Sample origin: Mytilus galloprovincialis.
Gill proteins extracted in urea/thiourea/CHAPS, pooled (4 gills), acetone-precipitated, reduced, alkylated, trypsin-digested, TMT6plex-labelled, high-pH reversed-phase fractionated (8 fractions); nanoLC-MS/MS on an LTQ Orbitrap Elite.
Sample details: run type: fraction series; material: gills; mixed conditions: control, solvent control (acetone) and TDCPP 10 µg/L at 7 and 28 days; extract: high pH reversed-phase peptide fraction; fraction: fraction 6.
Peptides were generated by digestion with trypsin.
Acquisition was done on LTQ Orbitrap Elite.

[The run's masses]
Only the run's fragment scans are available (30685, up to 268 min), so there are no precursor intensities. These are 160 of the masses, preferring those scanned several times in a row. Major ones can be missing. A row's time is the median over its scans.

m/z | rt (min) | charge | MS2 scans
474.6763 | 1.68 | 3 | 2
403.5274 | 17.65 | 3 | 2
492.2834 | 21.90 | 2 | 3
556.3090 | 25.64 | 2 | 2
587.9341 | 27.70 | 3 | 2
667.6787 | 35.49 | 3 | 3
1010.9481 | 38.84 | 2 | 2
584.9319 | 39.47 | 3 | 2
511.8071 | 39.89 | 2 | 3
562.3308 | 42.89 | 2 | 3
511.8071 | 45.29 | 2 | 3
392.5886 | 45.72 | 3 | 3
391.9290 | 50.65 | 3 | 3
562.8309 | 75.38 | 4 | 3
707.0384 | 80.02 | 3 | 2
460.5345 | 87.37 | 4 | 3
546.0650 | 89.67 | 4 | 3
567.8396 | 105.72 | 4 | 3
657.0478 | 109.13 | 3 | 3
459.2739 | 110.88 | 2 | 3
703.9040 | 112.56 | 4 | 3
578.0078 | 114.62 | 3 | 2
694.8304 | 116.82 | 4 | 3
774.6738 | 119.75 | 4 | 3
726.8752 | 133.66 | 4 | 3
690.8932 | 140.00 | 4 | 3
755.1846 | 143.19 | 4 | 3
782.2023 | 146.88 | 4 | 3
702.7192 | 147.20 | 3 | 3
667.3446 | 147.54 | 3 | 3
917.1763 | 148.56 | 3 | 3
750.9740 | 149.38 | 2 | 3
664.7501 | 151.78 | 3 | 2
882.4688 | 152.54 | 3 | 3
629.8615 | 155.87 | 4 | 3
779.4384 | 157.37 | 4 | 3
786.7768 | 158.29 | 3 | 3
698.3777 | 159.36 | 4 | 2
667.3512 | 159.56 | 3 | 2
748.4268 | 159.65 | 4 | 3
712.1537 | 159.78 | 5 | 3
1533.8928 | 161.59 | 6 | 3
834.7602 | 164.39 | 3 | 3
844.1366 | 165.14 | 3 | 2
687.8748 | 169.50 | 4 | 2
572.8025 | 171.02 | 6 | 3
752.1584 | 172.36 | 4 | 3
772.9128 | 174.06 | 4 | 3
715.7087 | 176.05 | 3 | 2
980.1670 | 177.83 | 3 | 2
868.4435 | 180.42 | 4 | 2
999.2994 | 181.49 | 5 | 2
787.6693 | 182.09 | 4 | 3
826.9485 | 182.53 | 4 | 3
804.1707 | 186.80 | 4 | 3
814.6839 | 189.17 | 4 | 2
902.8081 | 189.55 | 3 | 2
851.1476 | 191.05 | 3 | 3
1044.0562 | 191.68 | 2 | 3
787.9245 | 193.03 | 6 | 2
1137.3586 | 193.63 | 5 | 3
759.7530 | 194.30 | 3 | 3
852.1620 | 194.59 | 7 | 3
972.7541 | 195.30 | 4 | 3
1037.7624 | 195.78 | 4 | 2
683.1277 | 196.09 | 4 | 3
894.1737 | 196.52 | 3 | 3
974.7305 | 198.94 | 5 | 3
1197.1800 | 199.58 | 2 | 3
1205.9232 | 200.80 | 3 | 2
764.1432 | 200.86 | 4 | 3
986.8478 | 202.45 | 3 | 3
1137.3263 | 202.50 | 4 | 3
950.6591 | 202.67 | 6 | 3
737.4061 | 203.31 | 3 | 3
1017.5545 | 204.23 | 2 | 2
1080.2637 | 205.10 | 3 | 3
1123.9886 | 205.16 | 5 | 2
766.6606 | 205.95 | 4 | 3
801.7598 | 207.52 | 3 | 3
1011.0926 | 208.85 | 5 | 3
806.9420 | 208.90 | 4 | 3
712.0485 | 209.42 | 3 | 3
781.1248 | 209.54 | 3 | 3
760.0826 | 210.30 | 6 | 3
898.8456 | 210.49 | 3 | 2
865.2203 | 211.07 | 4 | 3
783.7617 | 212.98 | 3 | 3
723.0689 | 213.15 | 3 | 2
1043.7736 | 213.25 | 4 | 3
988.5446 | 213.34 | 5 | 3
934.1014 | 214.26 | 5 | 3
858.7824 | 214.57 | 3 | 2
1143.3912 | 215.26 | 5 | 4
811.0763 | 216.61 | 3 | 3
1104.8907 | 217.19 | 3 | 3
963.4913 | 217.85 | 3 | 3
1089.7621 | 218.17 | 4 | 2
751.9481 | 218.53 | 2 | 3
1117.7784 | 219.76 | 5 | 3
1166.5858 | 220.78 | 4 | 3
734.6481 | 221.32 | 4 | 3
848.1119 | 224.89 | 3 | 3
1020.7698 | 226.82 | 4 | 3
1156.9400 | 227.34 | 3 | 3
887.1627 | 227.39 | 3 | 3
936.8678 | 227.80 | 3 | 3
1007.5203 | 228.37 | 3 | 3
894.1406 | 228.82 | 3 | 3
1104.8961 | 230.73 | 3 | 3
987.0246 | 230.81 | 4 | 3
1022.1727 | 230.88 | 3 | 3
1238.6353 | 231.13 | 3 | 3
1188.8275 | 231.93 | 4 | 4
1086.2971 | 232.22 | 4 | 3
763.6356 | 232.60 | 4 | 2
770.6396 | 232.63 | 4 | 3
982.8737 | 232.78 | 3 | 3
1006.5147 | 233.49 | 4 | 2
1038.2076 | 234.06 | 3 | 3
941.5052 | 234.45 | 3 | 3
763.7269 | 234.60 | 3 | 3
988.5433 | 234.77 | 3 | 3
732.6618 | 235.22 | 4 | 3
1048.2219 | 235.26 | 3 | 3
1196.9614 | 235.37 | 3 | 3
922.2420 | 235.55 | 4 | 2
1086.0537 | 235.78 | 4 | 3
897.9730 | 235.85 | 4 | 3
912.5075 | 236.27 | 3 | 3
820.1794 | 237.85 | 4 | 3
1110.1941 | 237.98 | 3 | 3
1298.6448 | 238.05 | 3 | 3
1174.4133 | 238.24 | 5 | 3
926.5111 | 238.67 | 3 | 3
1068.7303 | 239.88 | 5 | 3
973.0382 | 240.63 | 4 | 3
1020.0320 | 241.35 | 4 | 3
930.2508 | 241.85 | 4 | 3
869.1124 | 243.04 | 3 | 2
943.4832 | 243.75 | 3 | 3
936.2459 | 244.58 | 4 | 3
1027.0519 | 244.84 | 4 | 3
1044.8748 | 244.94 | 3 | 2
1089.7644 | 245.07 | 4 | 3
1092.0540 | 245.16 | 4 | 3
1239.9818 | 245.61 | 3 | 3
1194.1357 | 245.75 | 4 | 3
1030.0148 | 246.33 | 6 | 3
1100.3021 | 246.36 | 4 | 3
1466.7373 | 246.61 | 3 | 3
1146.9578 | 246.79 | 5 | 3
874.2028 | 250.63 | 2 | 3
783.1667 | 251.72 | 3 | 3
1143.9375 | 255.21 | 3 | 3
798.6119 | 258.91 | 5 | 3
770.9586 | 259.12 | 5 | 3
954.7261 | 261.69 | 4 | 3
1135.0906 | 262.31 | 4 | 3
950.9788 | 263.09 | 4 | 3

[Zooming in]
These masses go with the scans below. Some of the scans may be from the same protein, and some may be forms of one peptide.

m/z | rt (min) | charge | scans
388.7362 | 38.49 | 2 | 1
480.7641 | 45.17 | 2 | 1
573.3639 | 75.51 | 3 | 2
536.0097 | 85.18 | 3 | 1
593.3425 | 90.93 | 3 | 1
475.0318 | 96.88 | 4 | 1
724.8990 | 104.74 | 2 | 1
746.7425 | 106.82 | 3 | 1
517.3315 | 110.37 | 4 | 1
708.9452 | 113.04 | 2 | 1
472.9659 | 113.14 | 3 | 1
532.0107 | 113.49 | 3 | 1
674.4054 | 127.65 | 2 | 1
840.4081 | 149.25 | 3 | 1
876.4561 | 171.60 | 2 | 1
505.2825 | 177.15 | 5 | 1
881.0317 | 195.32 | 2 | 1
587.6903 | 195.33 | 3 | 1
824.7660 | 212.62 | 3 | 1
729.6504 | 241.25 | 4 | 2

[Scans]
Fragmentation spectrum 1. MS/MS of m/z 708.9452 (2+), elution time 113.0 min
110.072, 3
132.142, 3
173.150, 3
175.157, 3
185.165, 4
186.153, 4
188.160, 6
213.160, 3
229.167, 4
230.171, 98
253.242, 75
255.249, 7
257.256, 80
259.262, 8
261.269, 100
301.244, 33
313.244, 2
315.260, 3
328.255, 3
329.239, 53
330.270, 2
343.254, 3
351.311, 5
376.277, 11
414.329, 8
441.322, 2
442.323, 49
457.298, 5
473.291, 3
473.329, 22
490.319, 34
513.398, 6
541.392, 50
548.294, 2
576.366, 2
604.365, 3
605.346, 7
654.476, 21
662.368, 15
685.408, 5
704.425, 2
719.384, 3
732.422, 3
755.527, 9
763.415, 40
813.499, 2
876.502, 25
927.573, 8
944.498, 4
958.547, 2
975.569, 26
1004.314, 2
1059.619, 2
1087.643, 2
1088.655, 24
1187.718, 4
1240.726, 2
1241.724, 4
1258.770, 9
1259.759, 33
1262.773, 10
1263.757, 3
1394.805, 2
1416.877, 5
Suggested sequence: [TMT6plex]-VIVITGDNK[TMT6plex]
Confidence in the match: confident, 99%
Lower-ranked matches: none
Source protein: Calcium-transporting ATPase (MGAL_10B034809, A0A8B6G4H0)
Interpreted peaks: {"185.165": "int(IV-CO)", "213.160": "int(IV)", "230.171": "tag ion", "301.244": "a1", "329.239": "b1", "376.277": "y1", "414.329": "a2", "442.323": "b2", "473.291": "y2-NH3", "490.319": "y2", "513.398": "a3", "541.392": "b3", "605.346": "y3", "654.476": "b4", "662.368": "y4", "755.527": "b5", "763.415": "y5", "876.502": "y6", "927.573": "b7", "958.547": "y7-NH3", "975.569": "y7", "1088.655": "y8", "1416.877": "precursor"}

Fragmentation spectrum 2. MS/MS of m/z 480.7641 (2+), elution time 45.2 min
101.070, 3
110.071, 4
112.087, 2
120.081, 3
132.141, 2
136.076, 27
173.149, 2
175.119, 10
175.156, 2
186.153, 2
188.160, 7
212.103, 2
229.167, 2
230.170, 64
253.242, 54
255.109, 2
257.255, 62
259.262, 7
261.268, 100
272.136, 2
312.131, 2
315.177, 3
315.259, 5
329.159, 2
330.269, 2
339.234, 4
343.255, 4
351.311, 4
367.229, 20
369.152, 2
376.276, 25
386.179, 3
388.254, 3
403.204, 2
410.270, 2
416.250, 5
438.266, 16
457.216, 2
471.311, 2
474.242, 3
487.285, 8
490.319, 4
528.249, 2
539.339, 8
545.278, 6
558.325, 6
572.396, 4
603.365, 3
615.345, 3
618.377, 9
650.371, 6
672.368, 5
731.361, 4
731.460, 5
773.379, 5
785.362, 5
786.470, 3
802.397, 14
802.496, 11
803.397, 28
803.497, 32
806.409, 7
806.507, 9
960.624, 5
Suggested sequence: [TMT6plex]-WAAGGNR
Confidence in the match: fairly confident, 90%
Lower-ranked matches: none
Source protein: MACPF domain-containing protein (MGAL_10B041098, A0A8B6H884)
Interpreted peaks: {"112.087": "imm. R-NH3", "175.119": "y1", "230.170": "tag ion", "272.136": "y2-NH3", "329.159": "y3-NH3", "386.179": "y4-NH3", "388.254": "a1", "403.204": "y4", "416.250": "b1", "457.216": "y5-NH3", "474.242": "y5", "487.285": "b2", "528.249": "y6-NH3", "545.278": "y6", "558.325": "b3", "615.345": "b4", "672.368": "b5"}

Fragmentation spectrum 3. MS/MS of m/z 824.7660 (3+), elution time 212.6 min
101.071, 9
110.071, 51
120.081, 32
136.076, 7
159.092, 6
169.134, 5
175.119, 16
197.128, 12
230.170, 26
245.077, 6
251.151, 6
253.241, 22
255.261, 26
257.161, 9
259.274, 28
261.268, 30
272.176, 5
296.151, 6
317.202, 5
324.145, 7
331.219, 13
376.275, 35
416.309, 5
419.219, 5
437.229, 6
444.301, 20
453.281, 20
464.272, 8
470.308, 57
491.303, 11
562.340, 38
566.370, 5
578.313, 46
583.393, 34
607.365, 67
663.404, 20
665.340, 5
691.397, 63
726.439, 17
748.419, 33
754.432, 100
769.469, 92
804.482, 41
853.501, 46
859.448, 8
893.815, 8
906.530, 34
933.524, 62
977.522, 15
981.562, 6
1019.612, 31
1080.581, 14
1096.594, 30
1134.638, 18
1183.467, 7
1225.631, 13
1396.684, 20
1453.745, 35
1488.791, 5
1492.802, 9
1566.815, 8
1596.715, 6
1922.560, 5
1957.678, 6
Suggested sequence: [TMT6plex]-SFNILEFNSDVTQWADK[TMT6plex]
Confidence in the match: confident, 99%
Lower-ranked matches: none
Source protein: VWFA domain-containing protein (MGAL_10B079265, A0A8B6FVB6)
Interpreted peaks: {"101.071": "imm. Q", "120.081": "imm. F", "159.092": "imm. W", "230.170": "tag ion", "317.202": "b1", "376.275": "y1", "464.272": "b2", "491.303": "y2", "562.340": "y3", "578.313": "b3", "663.404": "a4", "691.397": "b4", "748.419": "y4", "804.482": "b5", "859.448": "y5-NH3", "933.524": "b6", "977.522": "y6", "1396.684": "b10"}

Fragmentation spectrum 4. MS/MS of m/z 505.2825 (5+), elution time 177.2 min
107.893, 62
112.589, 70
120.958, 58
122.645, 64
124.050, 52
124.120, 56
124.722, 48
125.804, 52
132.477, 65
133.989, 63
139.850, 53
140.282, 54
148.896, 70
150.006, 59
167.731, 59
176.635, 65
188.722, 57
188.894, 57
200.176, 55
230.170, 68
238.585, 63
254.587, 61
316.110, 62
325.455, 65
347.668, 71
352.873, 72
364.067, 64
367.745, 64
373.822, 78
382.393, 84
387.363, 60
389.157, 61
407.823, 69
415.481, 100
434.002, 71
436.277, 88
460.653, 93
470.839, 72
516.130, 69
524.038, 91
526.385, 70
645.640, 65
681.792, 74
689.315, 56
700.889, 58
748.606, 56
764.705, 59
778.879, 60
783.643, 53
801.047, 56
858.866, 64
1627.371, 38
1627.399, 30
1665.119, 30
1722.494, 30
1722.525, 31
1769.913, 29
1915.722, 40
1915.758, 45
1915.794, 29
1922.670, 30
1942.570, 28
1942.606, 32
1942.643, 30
Suggested sequence: no confident match

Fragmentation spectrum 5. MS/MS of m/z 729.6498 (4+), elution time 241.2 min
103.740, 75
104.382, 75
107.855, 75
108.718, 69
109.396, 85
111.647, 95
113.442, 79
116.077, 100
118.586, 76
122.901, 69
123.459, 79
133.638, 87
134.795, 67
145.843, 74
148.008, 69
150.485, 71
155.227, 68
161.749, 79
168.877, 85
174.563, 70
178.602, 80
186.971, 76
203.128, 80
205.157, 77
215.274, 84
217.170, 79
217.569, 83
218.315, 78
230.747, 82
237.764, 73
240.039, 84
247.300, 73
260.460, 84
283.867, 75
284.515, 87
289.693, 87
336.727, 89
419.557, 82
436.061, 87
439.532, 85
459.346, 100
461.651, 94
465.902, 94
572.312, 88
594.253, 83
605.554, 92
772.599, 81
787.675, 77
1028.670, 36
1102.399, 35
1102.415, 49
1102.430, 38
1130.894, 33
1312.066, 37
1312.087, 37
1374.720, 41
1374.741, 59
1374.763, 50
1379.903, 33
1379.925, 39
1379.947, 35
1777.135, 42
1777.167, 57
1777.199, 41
Suggested sequence: unassigned

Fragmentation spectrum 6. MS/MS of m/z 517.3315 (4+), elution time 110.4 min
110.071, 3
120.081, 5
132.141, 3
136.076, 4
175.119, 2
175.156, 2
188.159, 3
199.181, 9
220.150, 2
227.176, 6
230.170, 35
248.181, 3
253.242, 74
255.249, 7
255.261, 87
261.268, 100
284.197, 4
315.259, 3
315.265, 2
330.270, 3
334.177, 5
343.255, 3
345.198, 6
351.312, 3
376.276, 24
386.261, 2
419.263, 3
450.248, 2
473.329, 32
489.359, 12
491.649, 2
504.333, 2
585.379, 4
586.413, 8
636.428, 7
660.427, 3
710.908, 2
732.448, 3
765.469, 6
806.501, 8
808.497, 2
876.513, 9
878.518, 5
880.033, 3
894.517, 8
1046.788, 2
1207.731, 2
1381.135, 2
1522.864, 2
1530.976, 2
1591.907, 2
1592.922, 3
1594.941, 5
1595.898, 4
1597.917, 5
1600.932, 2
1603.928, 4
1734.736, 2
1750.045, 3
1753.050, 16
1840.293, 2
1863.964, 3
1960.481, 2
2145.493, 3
Suggested sequence: [TMT6plex]-DK[TMT6plex]LK[TMT6plex]EEFLK[TMT6plex]
Confidence in the match: fairly confident, 90%
Lower-ranked matches: none
Source protein: NADH dehydrogenase [ubiquinone] 1 alpha subcomplex subunit 6 (MGAL_10B086371, A0A8B6HE36)
Interpreted peaks: {"120.081": "imm. F", "230.170": "tag ion", "345.198": "b1", "376.276": "y1", "489.359": "y2", "636.428": "y3", "765.469": "y4", "894.517": "y5"}

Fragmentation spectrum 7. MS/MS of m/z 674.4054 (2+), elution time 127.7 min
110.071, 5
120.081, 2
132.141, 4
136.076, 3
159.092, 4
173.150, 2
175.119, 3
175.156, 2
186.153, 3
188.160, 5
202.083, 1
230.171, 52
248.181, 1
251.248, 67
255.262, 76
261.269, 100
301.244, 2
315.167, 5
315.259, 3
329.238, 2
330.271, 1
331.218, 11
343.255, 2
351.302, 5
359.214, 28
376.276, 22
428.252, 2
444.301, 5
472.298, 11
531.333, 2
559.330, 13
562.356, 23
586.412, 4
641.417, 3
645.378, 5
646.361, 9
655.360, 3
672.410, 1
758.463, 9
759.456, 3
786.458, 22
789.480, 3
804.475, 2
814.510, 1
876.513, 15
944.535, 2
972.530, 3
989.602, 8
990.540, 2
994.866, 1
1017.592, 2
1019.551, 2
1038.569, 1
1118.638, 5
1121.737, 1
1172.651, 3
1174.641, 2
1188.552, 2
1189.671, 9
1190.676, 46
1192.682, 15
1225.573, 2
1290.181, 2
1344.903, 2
Suggested sequence: [TMT6plex]-EISNIWK[TMT6plex]
Confidence in the match: fairly confident, 95%
Lower-ranked matches: none
Source protein: NADH dehydrogenase [ubiquinone] 1 alpha subcomplex subunit 6 (MGAL_10B086371, A0A8B6HE36)
Interpreted peaks: {"159.092": "imm. W", "230.171": "tag ion", "315.167": "int(ISN)", "331.218": "a1", "359.214": "b1", "376.276": "y1", "428.252": "int(ISNI)", "444.301": "a2", "472.298": "b2", "531.333": "a3", "559.330": "b3", "562.356": "y2", "655.360": "b4-H2O", "758.463": "a5", "786.458": "b5", "789.480": "y4", "876.513": "y5", "944.535": "a6", "972.530": "b6", "989.602": "y6"}

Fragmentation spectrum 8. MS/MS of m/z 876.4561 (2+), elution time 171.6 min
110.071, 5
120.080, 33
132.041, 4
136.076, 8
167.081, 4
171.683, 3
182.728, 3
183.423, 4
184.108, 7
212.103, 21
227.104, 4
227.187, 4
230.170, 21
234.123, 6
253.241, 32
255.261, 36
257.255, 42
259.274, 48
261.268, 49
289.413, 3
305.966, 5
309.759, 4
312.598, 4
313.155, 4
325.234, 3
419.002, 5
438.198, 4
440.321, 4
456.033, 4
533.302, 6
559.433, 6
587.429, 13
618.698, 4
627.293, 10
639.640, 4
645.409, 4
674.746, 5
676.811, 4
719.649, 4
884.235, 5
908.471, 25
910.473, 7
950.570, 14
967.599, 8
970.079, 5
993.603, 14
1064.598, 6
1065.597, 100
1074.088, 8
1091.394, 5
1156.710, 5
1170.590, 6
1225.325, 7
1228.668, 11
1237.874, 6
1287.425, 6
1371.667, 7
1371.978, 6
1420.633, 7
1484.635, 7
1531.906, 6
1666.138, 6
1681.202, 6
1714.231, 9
Suggested sequence: [TMT6plex]-K[TMT6plex]FTDDYPNFF
Confidence in the match: fairly confident, 95%
Lower-ranked matches: none
Source protein: Calcium-transporting ATPase (MGAL_10B034809, A0A8B6G4H0)
Interpreted peaks: {"120.080": "imm. F", "136.076": "imm. Y", "230.170": "tag ion", "313.155": "y2", "533.302": "b5++", "559.433": "a1", "587.429": "b1", "950.570": "b4", "1065.597": "b5", "1228.668": "b6"}

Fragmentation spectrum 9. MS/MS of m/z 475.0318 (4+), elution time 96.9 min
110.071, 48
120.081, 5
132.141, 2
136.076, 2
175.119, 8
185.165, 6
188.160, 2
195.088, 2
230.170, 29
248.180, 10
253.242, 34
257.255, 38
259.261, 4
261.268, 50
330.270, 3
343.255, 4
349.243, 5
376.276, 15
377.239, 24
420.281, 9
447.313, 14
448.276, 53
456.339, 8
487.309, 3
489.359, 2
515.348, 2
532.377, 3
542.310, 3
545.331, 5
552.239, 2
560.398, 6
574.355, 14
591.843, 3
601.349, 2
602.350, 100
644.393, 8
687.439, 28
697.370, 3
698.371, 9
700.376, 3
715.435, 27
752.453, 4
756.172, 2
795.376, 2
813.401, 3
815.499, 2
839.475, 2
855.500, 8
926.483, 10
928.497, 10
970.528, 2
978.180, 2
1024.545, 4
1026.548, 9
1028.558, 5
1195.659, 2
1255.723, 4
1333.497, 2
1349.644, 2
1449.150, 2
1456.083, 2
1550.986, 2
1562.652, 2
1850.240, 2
Suggested sequence: [TMT6plex]-FAPGIVIDGHEK[TMT6plex]R
Confidence in the match: confident, 99%
Lower-ranked matches: none
Source protein: VWFA domain-containing protein (MGAL_10B079265, A0A8B6FVB6)
Interpreted peaks: {"110.071": "imm. H", "120.081": "imm. F", "175.119": "y1", "195.088": "int(GH)", "230.170": "tag ion", "349.243": "a1", "377.239": "b1", "420.281": "a2", "448.276": "b2", "487.309": "int(EK[TMT6plex])", "515.348": "y2-NH3", "532.377": "y2", "542.310": "y7++", "545.331": "b3", "574.355": "a4", "591.843": "y8++", "602.350": "b4", "644.393": "y3-NH3", "687.439": "a5", "715.435": "b5", "855.500": "y5", "970.528": "y6"}

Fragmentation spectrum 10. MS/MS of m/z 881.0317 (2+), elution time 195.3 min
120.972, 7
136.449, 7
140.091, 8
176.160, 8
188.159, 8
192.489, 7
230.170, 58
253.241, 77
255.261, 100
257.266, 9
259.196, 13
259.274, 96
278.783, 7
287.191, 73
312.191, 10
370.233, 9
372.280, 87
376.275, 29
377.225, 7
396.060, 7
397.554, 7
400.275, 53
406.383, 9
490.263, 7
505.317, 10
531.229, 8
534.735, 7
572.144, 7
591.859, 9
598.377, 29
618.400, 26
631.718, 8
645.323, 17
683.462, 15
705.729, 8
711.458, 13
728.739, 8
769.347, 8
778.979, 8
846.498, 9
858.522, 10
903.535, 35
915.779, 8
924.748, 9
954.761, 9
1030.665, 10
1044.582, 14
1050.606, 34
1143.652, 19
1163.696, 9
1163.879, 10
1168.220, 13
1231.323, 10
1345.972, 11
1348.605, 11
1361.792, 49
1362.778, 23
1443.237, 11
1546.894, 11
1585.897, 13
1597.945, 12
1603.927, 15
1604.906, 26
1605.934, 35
Suggested sequence: [TMT6plex]-GIPTIFGEVLEK[TMT6plex]
Confidence in the match: confident, 99%
Lower-ranked matches: none
Source protein: VWFA domain-containing protein (MGAL_10B079265, A0A8B6FVB6)
Interpreted peaks: {"230.170": "tag ion", "259.196": "a1", "287.191": "b1", "312.191": "int(IPT)", "372.280": "a2", "376.275": "y1", "400.275": "b2", "505.317": "y2", "598.377": "b4", "618.400": "y3", "645.323": "int(PTIFGE)", "683.462": "a5", "711.458": "b5", "846.498": "y5", "858.522": "b6", "903.535": "y6", "1044.582": "b8", "1050.606": "y7", "1143.652": "b9", "1163.696": "y8", "1361.792": "y10"}

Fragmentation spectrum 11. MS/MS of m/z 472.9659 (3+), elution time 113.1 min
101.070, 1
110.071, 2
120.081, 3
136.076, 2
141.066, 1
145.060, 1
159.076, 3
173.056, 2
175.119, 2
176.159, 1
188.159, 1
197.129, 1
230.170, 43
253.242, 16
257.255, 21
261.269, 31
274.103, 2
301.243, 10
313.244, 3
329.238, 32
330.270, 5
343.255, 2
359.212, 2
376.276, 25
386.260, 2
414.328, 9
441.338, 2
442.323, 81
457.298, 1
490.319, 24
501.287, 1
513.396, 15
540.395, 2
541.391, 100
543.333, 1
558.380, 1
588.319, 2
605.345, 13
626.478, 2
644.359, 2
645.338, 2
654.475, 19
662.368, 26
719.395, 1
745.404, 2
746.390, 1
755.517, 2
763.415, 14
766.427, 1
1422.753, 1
Same neutral mass as scan 1, at another charge and at about the same time. Shared peaks include scan 1's b3, b4, b5, y1, y2, y3, y4 and y5.
Suggested sequence: [TMT6plex]-VIVITGDNK[TMT6plex]
Confidence in the match: confident, 99%
Lower-ranked matches: none
Source protein: Calcium-transporting ATPase (MGAL_10B034809, A0A8B6G4H0)
Interpreted peaks: {"141.066": "int(TG-H2O)", "145.060": "int(GD-CO)", "159.076": "int(TG)", "173.056": "int(GD)", "230.170": "tag ion", "274.103": "int(TGD)", "301.243": "a1", "329.238": "b1", "376.276": "y1", "414.328": "a2", "442.323": "b2", "490.319": "y2", "513.396": "a3", "541.391": "b3", "588.319": "y3-NH3", "605.345": "y3", "626.478": "a4", "644.359": "y4-H2O", "645.338": "y4-NH3", "654.475": "b4", "662.368": "y4", "745.404": "y5-H2O", "746.390": "y5-NH3", "755.517": "b5", "763.415": "y5"}

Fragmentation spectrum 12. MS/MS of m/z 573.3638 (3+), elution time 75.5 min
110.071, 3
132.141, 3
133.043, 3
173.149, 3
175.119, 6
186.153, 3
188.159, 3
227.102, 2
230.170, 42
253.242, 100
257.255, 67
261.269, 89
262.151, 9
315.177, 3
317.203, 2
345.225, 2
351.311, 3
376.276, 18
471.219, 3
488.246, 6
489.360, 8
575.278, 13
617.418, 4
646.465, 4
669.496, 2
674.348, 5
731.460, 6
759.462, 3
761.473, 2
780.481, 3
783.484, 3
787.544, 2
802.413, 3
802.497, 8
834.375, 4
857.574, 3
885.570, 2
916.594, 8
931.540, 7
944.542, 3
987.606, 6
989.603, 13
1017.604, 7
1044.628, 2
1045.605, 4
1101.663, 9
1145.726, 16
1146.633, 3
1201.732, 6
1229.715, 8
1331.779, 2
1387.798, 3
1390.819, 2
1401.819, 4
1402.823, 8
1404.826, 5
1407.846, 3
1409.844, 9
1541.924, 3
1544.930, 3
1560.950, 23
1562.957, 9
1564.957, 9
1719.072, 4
Suggested sequence: [TMT6plex]-SK[TMT6plex]IEANQLK[TMT6plex]
Confidence in the match: fairly confident, 90%
Lower-ranked matches: none
Source protein: VWFA domain-containing protein (MGAL_10B079265, A0A8B6FVB6)
Interpreted peaks: {"230.170": "tag ion", "317.203": "b1", "376.276": "y1", "489.360": "y2", "617.418": "y3", "646.465": "a2", "731.460": "y4", "787.544": "b3", "802.497": "y5", "916.594": "b4", "931.540": "y6", "1044.628": "y7", "1101.663": "b6", "1201.732": "a7", "1229.715": "b7"}

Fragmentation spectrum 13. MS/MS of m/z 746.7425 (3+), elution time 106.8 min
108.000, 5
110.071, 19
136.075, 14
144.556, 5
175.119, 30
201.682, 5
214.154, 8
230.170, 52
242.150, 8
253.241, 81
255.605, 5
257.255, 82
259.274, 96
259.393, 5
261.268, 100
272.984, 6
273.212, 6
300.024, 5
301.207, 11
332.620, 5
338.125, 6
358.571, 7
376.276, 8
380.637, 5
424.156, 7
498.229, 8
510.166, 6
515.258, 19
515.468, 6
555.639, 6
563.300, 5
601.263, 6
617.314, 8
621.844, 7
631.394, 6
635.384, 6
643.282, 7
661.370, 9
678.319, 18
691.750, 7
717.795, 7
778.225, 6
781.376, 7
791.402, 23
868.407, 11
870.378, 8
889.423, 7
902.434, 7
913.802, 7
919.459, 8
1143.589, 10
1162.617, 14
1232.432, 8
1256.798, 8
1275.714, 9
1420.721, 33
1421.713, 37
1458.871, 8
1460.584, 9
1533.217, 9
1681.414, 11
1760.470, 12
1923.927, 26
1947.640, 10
Suggested sequence: [TMT6plex]-AC[Carbamidomethyl]K[TMT6plex]PYQLQIYPNER
Confidence in the match: confident, 98%
Lower-ranked matches: none
Source protein: cellulase (MGAL_10B059743, A0A8B6E385)
Interpreted peaks: {"136.075": "imm. Y", "175.119": "y1", "230.170": "tag ion", "273.212": "a1", "301.207": "b1", "498.229": "y4-NH3", "515.258": "y4", "678.319": "y5", "791.402": "y6", "902.434": "y7-NH3", "919.459": "y7", "1420.721": "y11", "1421.713": "y11 isotope"}

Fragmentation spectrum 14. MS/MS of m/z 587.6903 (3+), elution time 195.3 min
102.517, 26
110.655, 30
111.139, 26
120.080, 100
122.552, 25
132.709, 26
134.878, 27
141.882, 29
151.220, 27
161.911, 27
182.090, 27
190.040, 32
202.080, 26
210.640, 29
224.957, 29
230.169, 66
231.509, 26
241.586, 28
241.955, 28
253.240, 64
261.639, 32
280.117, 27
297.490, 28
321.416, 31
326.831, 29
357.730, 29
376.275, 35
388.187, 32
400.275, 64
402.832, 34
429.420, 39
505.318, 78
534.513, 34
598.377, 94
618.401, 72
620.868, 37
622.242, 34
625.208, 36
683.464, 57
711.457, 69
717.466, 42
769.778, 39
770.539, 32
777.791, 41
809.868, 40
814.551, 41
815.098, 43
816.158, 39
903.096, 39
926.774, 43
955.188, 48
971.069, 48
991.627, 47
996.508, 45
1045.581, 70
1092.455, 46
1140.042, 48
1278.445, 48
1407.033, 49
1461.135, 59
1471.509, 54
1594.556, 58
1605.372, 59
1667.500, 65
Same neutral mass as scan 10, in a different charge state and at about the same time. Shared peaks include scan 10's b2, b4, b5, y1, y2 and y3.
Suggested sequence: [TMT6plex]-GIPTIFGEVLEK[TMT6plex]
Confidence in the match: confident, 99%
Lower-ranked matches: none
Source protein: VWFA domain-containing protein (MGAL_10B079265, A0A8B6FVB6)
Interpreted peaks: {"120.080": "imm. F", "230.169": "tag ion", "376.275": "y1", "400.275": "b2", "505.318": "y2", "598.377": "b4", "618.401": "y3", "683.464": "a5", "711.457": "b5", "717.466": "y4"}

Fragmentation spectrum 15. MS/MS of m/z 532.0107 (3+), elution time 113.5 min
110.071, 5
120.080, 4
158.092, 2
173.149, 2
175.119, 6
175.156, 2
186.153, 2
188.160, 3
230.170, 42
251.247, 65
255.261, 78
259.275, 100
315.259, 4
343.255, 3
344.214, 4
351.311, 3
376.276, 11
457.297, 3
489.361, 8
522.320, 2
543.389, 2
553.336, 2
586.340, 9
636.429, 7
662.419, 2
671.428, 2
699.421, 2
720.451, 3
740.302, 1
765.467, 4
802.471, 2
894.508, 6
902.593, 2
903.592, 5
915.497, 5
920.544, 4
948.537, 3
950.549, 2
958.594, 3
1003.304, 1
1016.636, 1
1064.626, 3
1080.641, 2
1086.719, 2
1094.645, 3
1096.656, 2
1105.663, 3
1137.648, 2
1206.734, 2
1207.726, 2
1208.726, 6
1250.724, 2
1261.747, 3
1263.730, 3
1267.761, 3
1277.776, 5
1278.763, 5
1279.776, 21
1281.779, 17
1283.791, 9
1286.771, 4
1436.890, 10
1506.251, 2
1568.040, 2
Against scan 6, this peptide measures about 472.29 Da lighter. Shared peaks include that scan's y1, y2, y3, y4 and y5.
Suggested sequence: [TMT6plex]-LK[TMT6plex]EEFLK[TMT6plex]
Confidence in the match: fairly confident, 90%
Lower-ranked matches: none
Source protein: NADH dehydrogenase [ubiquinone] 1 alpha subcomplex subunit 6 (MGAL_10B086371, A0A8B6HE36)
Interpreted peaks: {"120.080": "imm. F", "230.170": "tag ion", "315.259": "a1", "343.255": "b1", "376.276": "y1", "489.361": "y2", "553.336": "b5++", "636.429": "y3", "765.467": "y4", "894.508": "y5", "958.594": "b4", "1105.663": "b5"}

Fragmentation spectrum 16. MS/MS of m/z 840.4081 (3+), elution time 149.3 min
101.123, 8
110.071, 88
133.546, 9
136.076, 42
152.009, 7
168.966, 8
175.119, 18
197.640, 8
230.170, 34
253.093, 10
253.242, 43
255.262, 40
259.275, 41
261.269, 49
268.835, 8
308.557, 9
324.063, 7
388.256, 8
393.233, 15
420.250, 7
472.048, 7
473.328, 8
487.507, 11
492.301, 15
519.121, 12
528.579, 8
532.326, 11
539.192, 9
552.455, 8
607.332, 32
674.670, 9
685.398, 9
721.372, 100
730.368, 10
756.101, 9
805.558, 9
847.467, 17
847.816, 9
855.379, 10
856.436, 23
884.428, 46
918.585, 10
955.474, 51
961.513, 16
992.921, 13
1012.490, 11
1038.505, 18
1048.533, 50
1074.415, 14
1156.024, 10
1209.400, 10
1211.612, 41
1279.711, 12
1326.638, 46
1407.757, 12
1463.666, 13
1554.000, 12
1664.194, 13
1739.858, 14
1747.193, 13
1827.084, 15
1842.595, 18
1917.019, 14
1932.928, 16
Suggested sequence: [TMT6plex]-YVDNYATHDYSNSVELLMR
Confidence in the match: confident, 99%
Lower-ranked matches: none
Source protein: VWFA domain-containing protein (MGAL_10B079265, A0A8B6FVB6)
Interpreted peaks: {"110.071": "imm. H", "136.076": "imm. Y", "175.119": "y1", "230.170": "tag ion", "253.093": "int(HD)", "393.233": "b1", "492.301": "b2", "532.326": "y4", "607.332": "b3", "721.372": "b4", "847.467": "y7", "856.436": "a5", "884.428": "b5", "955.474": "b6", "961.513": "y8", "1038.505": "b7-H2O", "1048.533": "y9", "1211.612": "y10", "1326.638": "y11", "1463.666": "y12"}

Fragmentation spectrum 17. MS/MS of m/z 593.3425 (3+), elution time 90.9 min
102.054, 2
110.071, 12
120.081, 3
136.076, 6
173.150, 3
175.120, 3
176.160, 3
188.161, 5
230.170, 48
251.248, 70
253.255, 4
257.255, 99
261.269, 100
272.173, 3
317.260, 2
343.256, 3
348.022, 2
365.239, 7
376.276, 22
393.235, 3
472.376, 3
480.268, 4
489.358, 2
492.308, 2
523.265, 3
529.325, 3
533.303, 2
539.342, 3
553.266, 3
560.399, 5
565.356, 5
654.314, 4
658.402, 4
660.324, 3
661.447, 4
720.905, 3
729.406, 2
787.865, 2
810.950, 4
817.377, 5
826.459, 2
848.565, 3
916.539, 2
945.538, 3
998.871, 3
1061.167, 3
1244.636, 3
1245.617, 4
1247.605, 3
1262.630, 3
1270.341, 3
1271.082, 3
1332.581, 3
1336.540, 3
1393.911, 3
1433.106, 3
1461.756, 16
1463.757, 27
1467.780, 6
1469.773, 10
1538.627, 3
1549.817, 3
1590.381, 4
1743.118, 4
Suggested sequence: [TMT6plex]-YC[Carbamidomethyl]TYIK[TMT6plex]DK[TMT6plex]
Confidence in the match: fairly confident, 90%
Lower-ranked matches: none
Source protein: Inosine triphosphate pyrophosphatase (MGAL_10B078439, A0A8B6HH69)
Interpreted peaks: {"136.076": "imm. Y", "230.170": "tag ion", "365.239": "a1", "376.276": "y1", "393.235": "b1", "553.266": "b2", "654.314": "b3", "817.377": "b4", "848.565": "y3"}

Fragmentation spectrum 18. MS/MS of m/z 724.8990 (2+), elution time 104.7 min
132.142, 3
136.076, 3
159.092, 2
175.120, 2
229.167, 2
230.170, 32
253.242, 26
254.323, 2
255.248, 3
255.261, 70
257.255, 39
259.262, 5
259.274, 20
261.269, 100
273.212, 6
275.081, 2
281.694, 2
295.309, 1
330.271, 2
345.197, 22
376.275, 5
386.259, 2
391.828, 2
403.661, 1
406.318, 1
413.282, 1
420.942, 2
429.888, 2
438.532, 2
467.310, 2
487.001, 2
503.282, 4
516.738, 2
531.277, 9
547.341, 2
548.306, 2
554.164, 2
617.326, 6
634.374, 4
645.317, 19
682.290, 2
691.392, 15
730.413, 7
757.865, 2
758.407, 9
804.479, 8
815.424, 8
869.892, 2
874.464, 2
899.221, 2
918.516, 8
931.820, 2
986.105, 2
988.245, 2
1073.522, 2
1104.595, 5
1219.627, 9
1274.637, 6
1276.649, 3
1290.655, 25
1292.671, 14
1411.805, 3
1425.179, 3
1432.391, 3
Suggested sequence: [TMT6plex]-DWNLGSGNK[TMT6plex]
Confidence in the match: confident, 99%
Lower-ranked matches: none
Source protein: Uncharacterized protein (MGAL_10B043688, A0A8B6BT83)
Interpreted peaks: {"159.092": "imm. W", "230.170": "tag ion", "345.197": "b1", "376.275": "y1", "503.282": "a2", "531.277": "b2", "547.341": "y3", "617.326": "a3", "634.374": "y4", "645.317": "b3", "691.392": "y5", "730.413": "a4", "758.407": "b4", "804.479": "y6", "815.424": "b5", "918.516": "y7", "1073.522": "b8", "1104.595": "y8"}

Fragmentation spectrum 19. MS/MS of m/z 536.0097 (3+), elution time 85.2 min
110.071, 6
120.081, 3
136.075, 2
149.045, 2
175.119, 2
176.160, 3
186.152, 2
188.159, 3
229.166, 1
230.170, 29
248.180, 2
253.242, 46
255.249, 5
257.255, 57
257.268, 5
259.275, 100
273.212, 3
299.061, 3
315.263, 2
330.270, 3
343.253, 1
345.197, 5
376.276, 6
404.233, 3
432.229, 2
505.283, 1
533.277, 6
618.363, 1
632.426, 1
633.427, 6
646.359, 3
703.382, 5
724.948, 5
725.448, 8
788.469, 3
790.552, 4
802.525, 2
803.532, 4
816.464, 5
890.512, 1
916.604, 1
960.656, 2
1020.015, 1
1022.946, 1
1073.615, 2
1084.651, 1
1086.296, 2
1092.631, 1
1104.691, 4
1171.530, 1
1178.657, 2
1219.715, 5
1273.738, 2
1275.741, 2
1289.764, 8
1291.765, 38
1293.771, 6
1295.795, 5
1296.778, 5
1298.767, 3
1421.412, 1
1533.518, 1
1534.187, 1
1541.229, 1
Suggested sequence: [TMT6plex]-DSTLGLGK[TMT6plex]K[TMT6plex]
Confidence in the match: fairly confident, 90%
Lower-ranked matches: none
Source protein: PFL domain-containing protein (MGAL_10B084225, A0A8B6H7L8)
Interpreted peaks: {"230.170": "tag ion", "345.197": "b1", "376.276": "y1", "404.233": "a2", "432.229": "b2", "505.283": "a3", "533.277": "b3", "618.363": "a4", "646.359": "b4", "703.382": "b5", "788.469": "a6", "790.552": "y3", "816.464": "b6", "960.656": "y5"}

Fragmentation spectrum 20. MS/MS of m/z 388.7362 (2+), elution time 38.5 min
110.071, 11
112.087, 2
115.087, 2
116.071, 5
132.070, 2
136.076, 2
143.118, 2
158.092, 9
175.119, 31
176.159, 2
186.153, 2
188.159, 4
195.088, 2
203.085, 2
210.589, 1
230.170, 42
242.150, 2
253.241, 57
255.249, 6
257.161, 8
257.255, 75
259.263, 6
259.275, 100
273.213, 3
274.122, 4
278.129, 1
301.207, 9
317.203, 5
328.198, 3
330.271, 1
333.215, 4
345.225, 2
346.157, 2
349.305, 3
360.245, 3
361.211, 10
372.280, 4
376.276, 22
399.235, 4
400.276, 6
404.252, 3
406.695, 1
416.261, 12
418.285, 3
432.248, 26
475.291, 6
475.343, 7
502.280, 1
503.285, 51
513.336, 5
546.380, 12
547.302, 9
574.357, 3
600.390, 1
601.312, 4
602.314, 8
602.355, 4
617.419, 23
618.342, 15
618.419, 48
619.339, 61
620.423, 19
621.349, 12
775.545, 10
Suggested sequence: unidentified

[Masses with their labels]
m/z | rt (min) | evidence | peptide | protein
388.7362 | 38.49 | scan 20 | unassigned | -
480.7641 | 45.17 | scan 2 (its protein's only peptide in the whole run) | [TMT6plex]-WAAGGNR | MACPF domain-containing protein (A0A8B6H884) (rests on one peptide)
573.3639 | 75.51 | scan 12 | [TMT6plex]-SK[TMT6plex]IEANQLK[TMT6plex] | VWFA domain-containing protein (A0A8B6FVB6)
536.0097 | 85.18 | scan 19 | [TMT6plex]-DSTLGLGK[TMT6plex]K[TMT6plex] | PFL domain-containing protein (A0A8B6H7L8)
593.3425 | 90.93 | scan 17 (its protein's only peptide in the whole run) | [TMT6plex]-YC[Carbamidomethyl]TYIK[TMT6plex]DK[TMT6plex] | Inosine triphosphate pyrophosphatase (A0A8B6HH69) (rests on one peptide)
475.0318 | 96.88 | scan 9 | [TMT6plex]-FAPGIVIDGHEK[TMT6plex]R | VWFA domain-containing protein (A0A8B6FVB6)
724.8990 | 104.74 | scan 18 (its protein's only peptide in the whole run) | [TMT6plex]-DWNLGSGNK[TMT6plex] | Uncharacterized protein (A0A8B6BT83) (rests on one peptide)
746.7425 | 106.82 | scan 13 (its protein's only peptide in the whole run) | [TMT6plex]-AC[Carbamidomethyl]K[TMT6plex]PYQLQIYPNER | cellulase (A0A8B6E385) (rests on one peptide)
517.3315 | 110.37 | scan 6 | [TMT6plex]-DK[TMT6plex]LK[TMT6plex]EEFLK[TMT6plex] | NADH dehydrogenase [ubiquinone] 1 alpha subcomplex subunit 6 (A0A8B6HE36)
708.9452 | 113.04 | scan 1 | [TMT6plex]-VIVITGDNK[TMT6plex] | Calcium-transporting ATPase (A0A8B6G4H0)
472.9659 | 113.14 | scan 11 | [TMT6plex]-VIVITGDNK[TMT6plex] | Calcium-transporting ATPase (A0A8B6G4H0)
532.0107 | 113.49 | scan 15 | [TMT6plex]-LK[TMT6plex]EEFLK[TMT6plex] | NADH dehydrogenase [ubiquinone] 1 alpha subcomplex subunit 6 (A0A8B6HE36)
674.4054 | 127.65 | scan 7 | [TMT6plex]-EISNIWK[TMT6plex] | NADH dehydrogenase [ubiquinone] 1 alpha subcomplex subunit 6 (A0A8B6HE36)
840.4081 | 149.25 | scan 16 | [TMT6plex]-YVDNYATHDYSNSVELLMR | VWFA domain-containing protein (A0A8B6FVB6)
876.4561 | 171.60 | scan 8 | [TMT6plex]-K[TMT6plex]FTDDYPNFF | Calcium-transporting ATPase (A0A8B6G4H0)
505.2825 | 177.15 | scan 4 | unassigned | -
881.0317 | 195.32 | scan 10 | [TMT6plex]-GIPTIFGEVLEK[TMT6plex] | VWFA domain-containing protein (A0A8B6FVB6)
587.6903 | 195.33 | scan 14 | [TMT6plex]-GIPTIFGEVLEK[TMT6plex] | VWFA domain-containing protein (A0A8B6FVB6)
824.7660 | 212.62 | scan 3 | [TMT6plex]-SFNILEFNSDVTQWADK[TMT6plex] | VWFA domain-containing protein (A0A8B6FVB6)
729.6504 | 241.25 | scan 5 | unassigned | -

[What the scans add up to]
- Scans 1, 8 and 11: 2 peptides of Calcium-transporting ATPase (MGAL_10B034809, A0A8B6G4H0). These scans cover residues 621-629 and 989-998 of its 998 residues.
- Scans 3, 9, 10, 12, 14 and 16: 5 peptides of VWFA domain-containing protein (MGAL_10B079265, A0A8B6FVB6). These scans cover residues 10-21, 59-75, 392-404, 832-850 and 952-960 of its 1072 residues.
- Scans 6, 7 and 15: 3 peptides of NADH dehydrogenase [ubiquinone] 1 alpha subcomplex subunit 6 (MGAL_10B086371, A0A8B6HE36). These scans cover residues 61-69 and 92-98 of its 127 residues.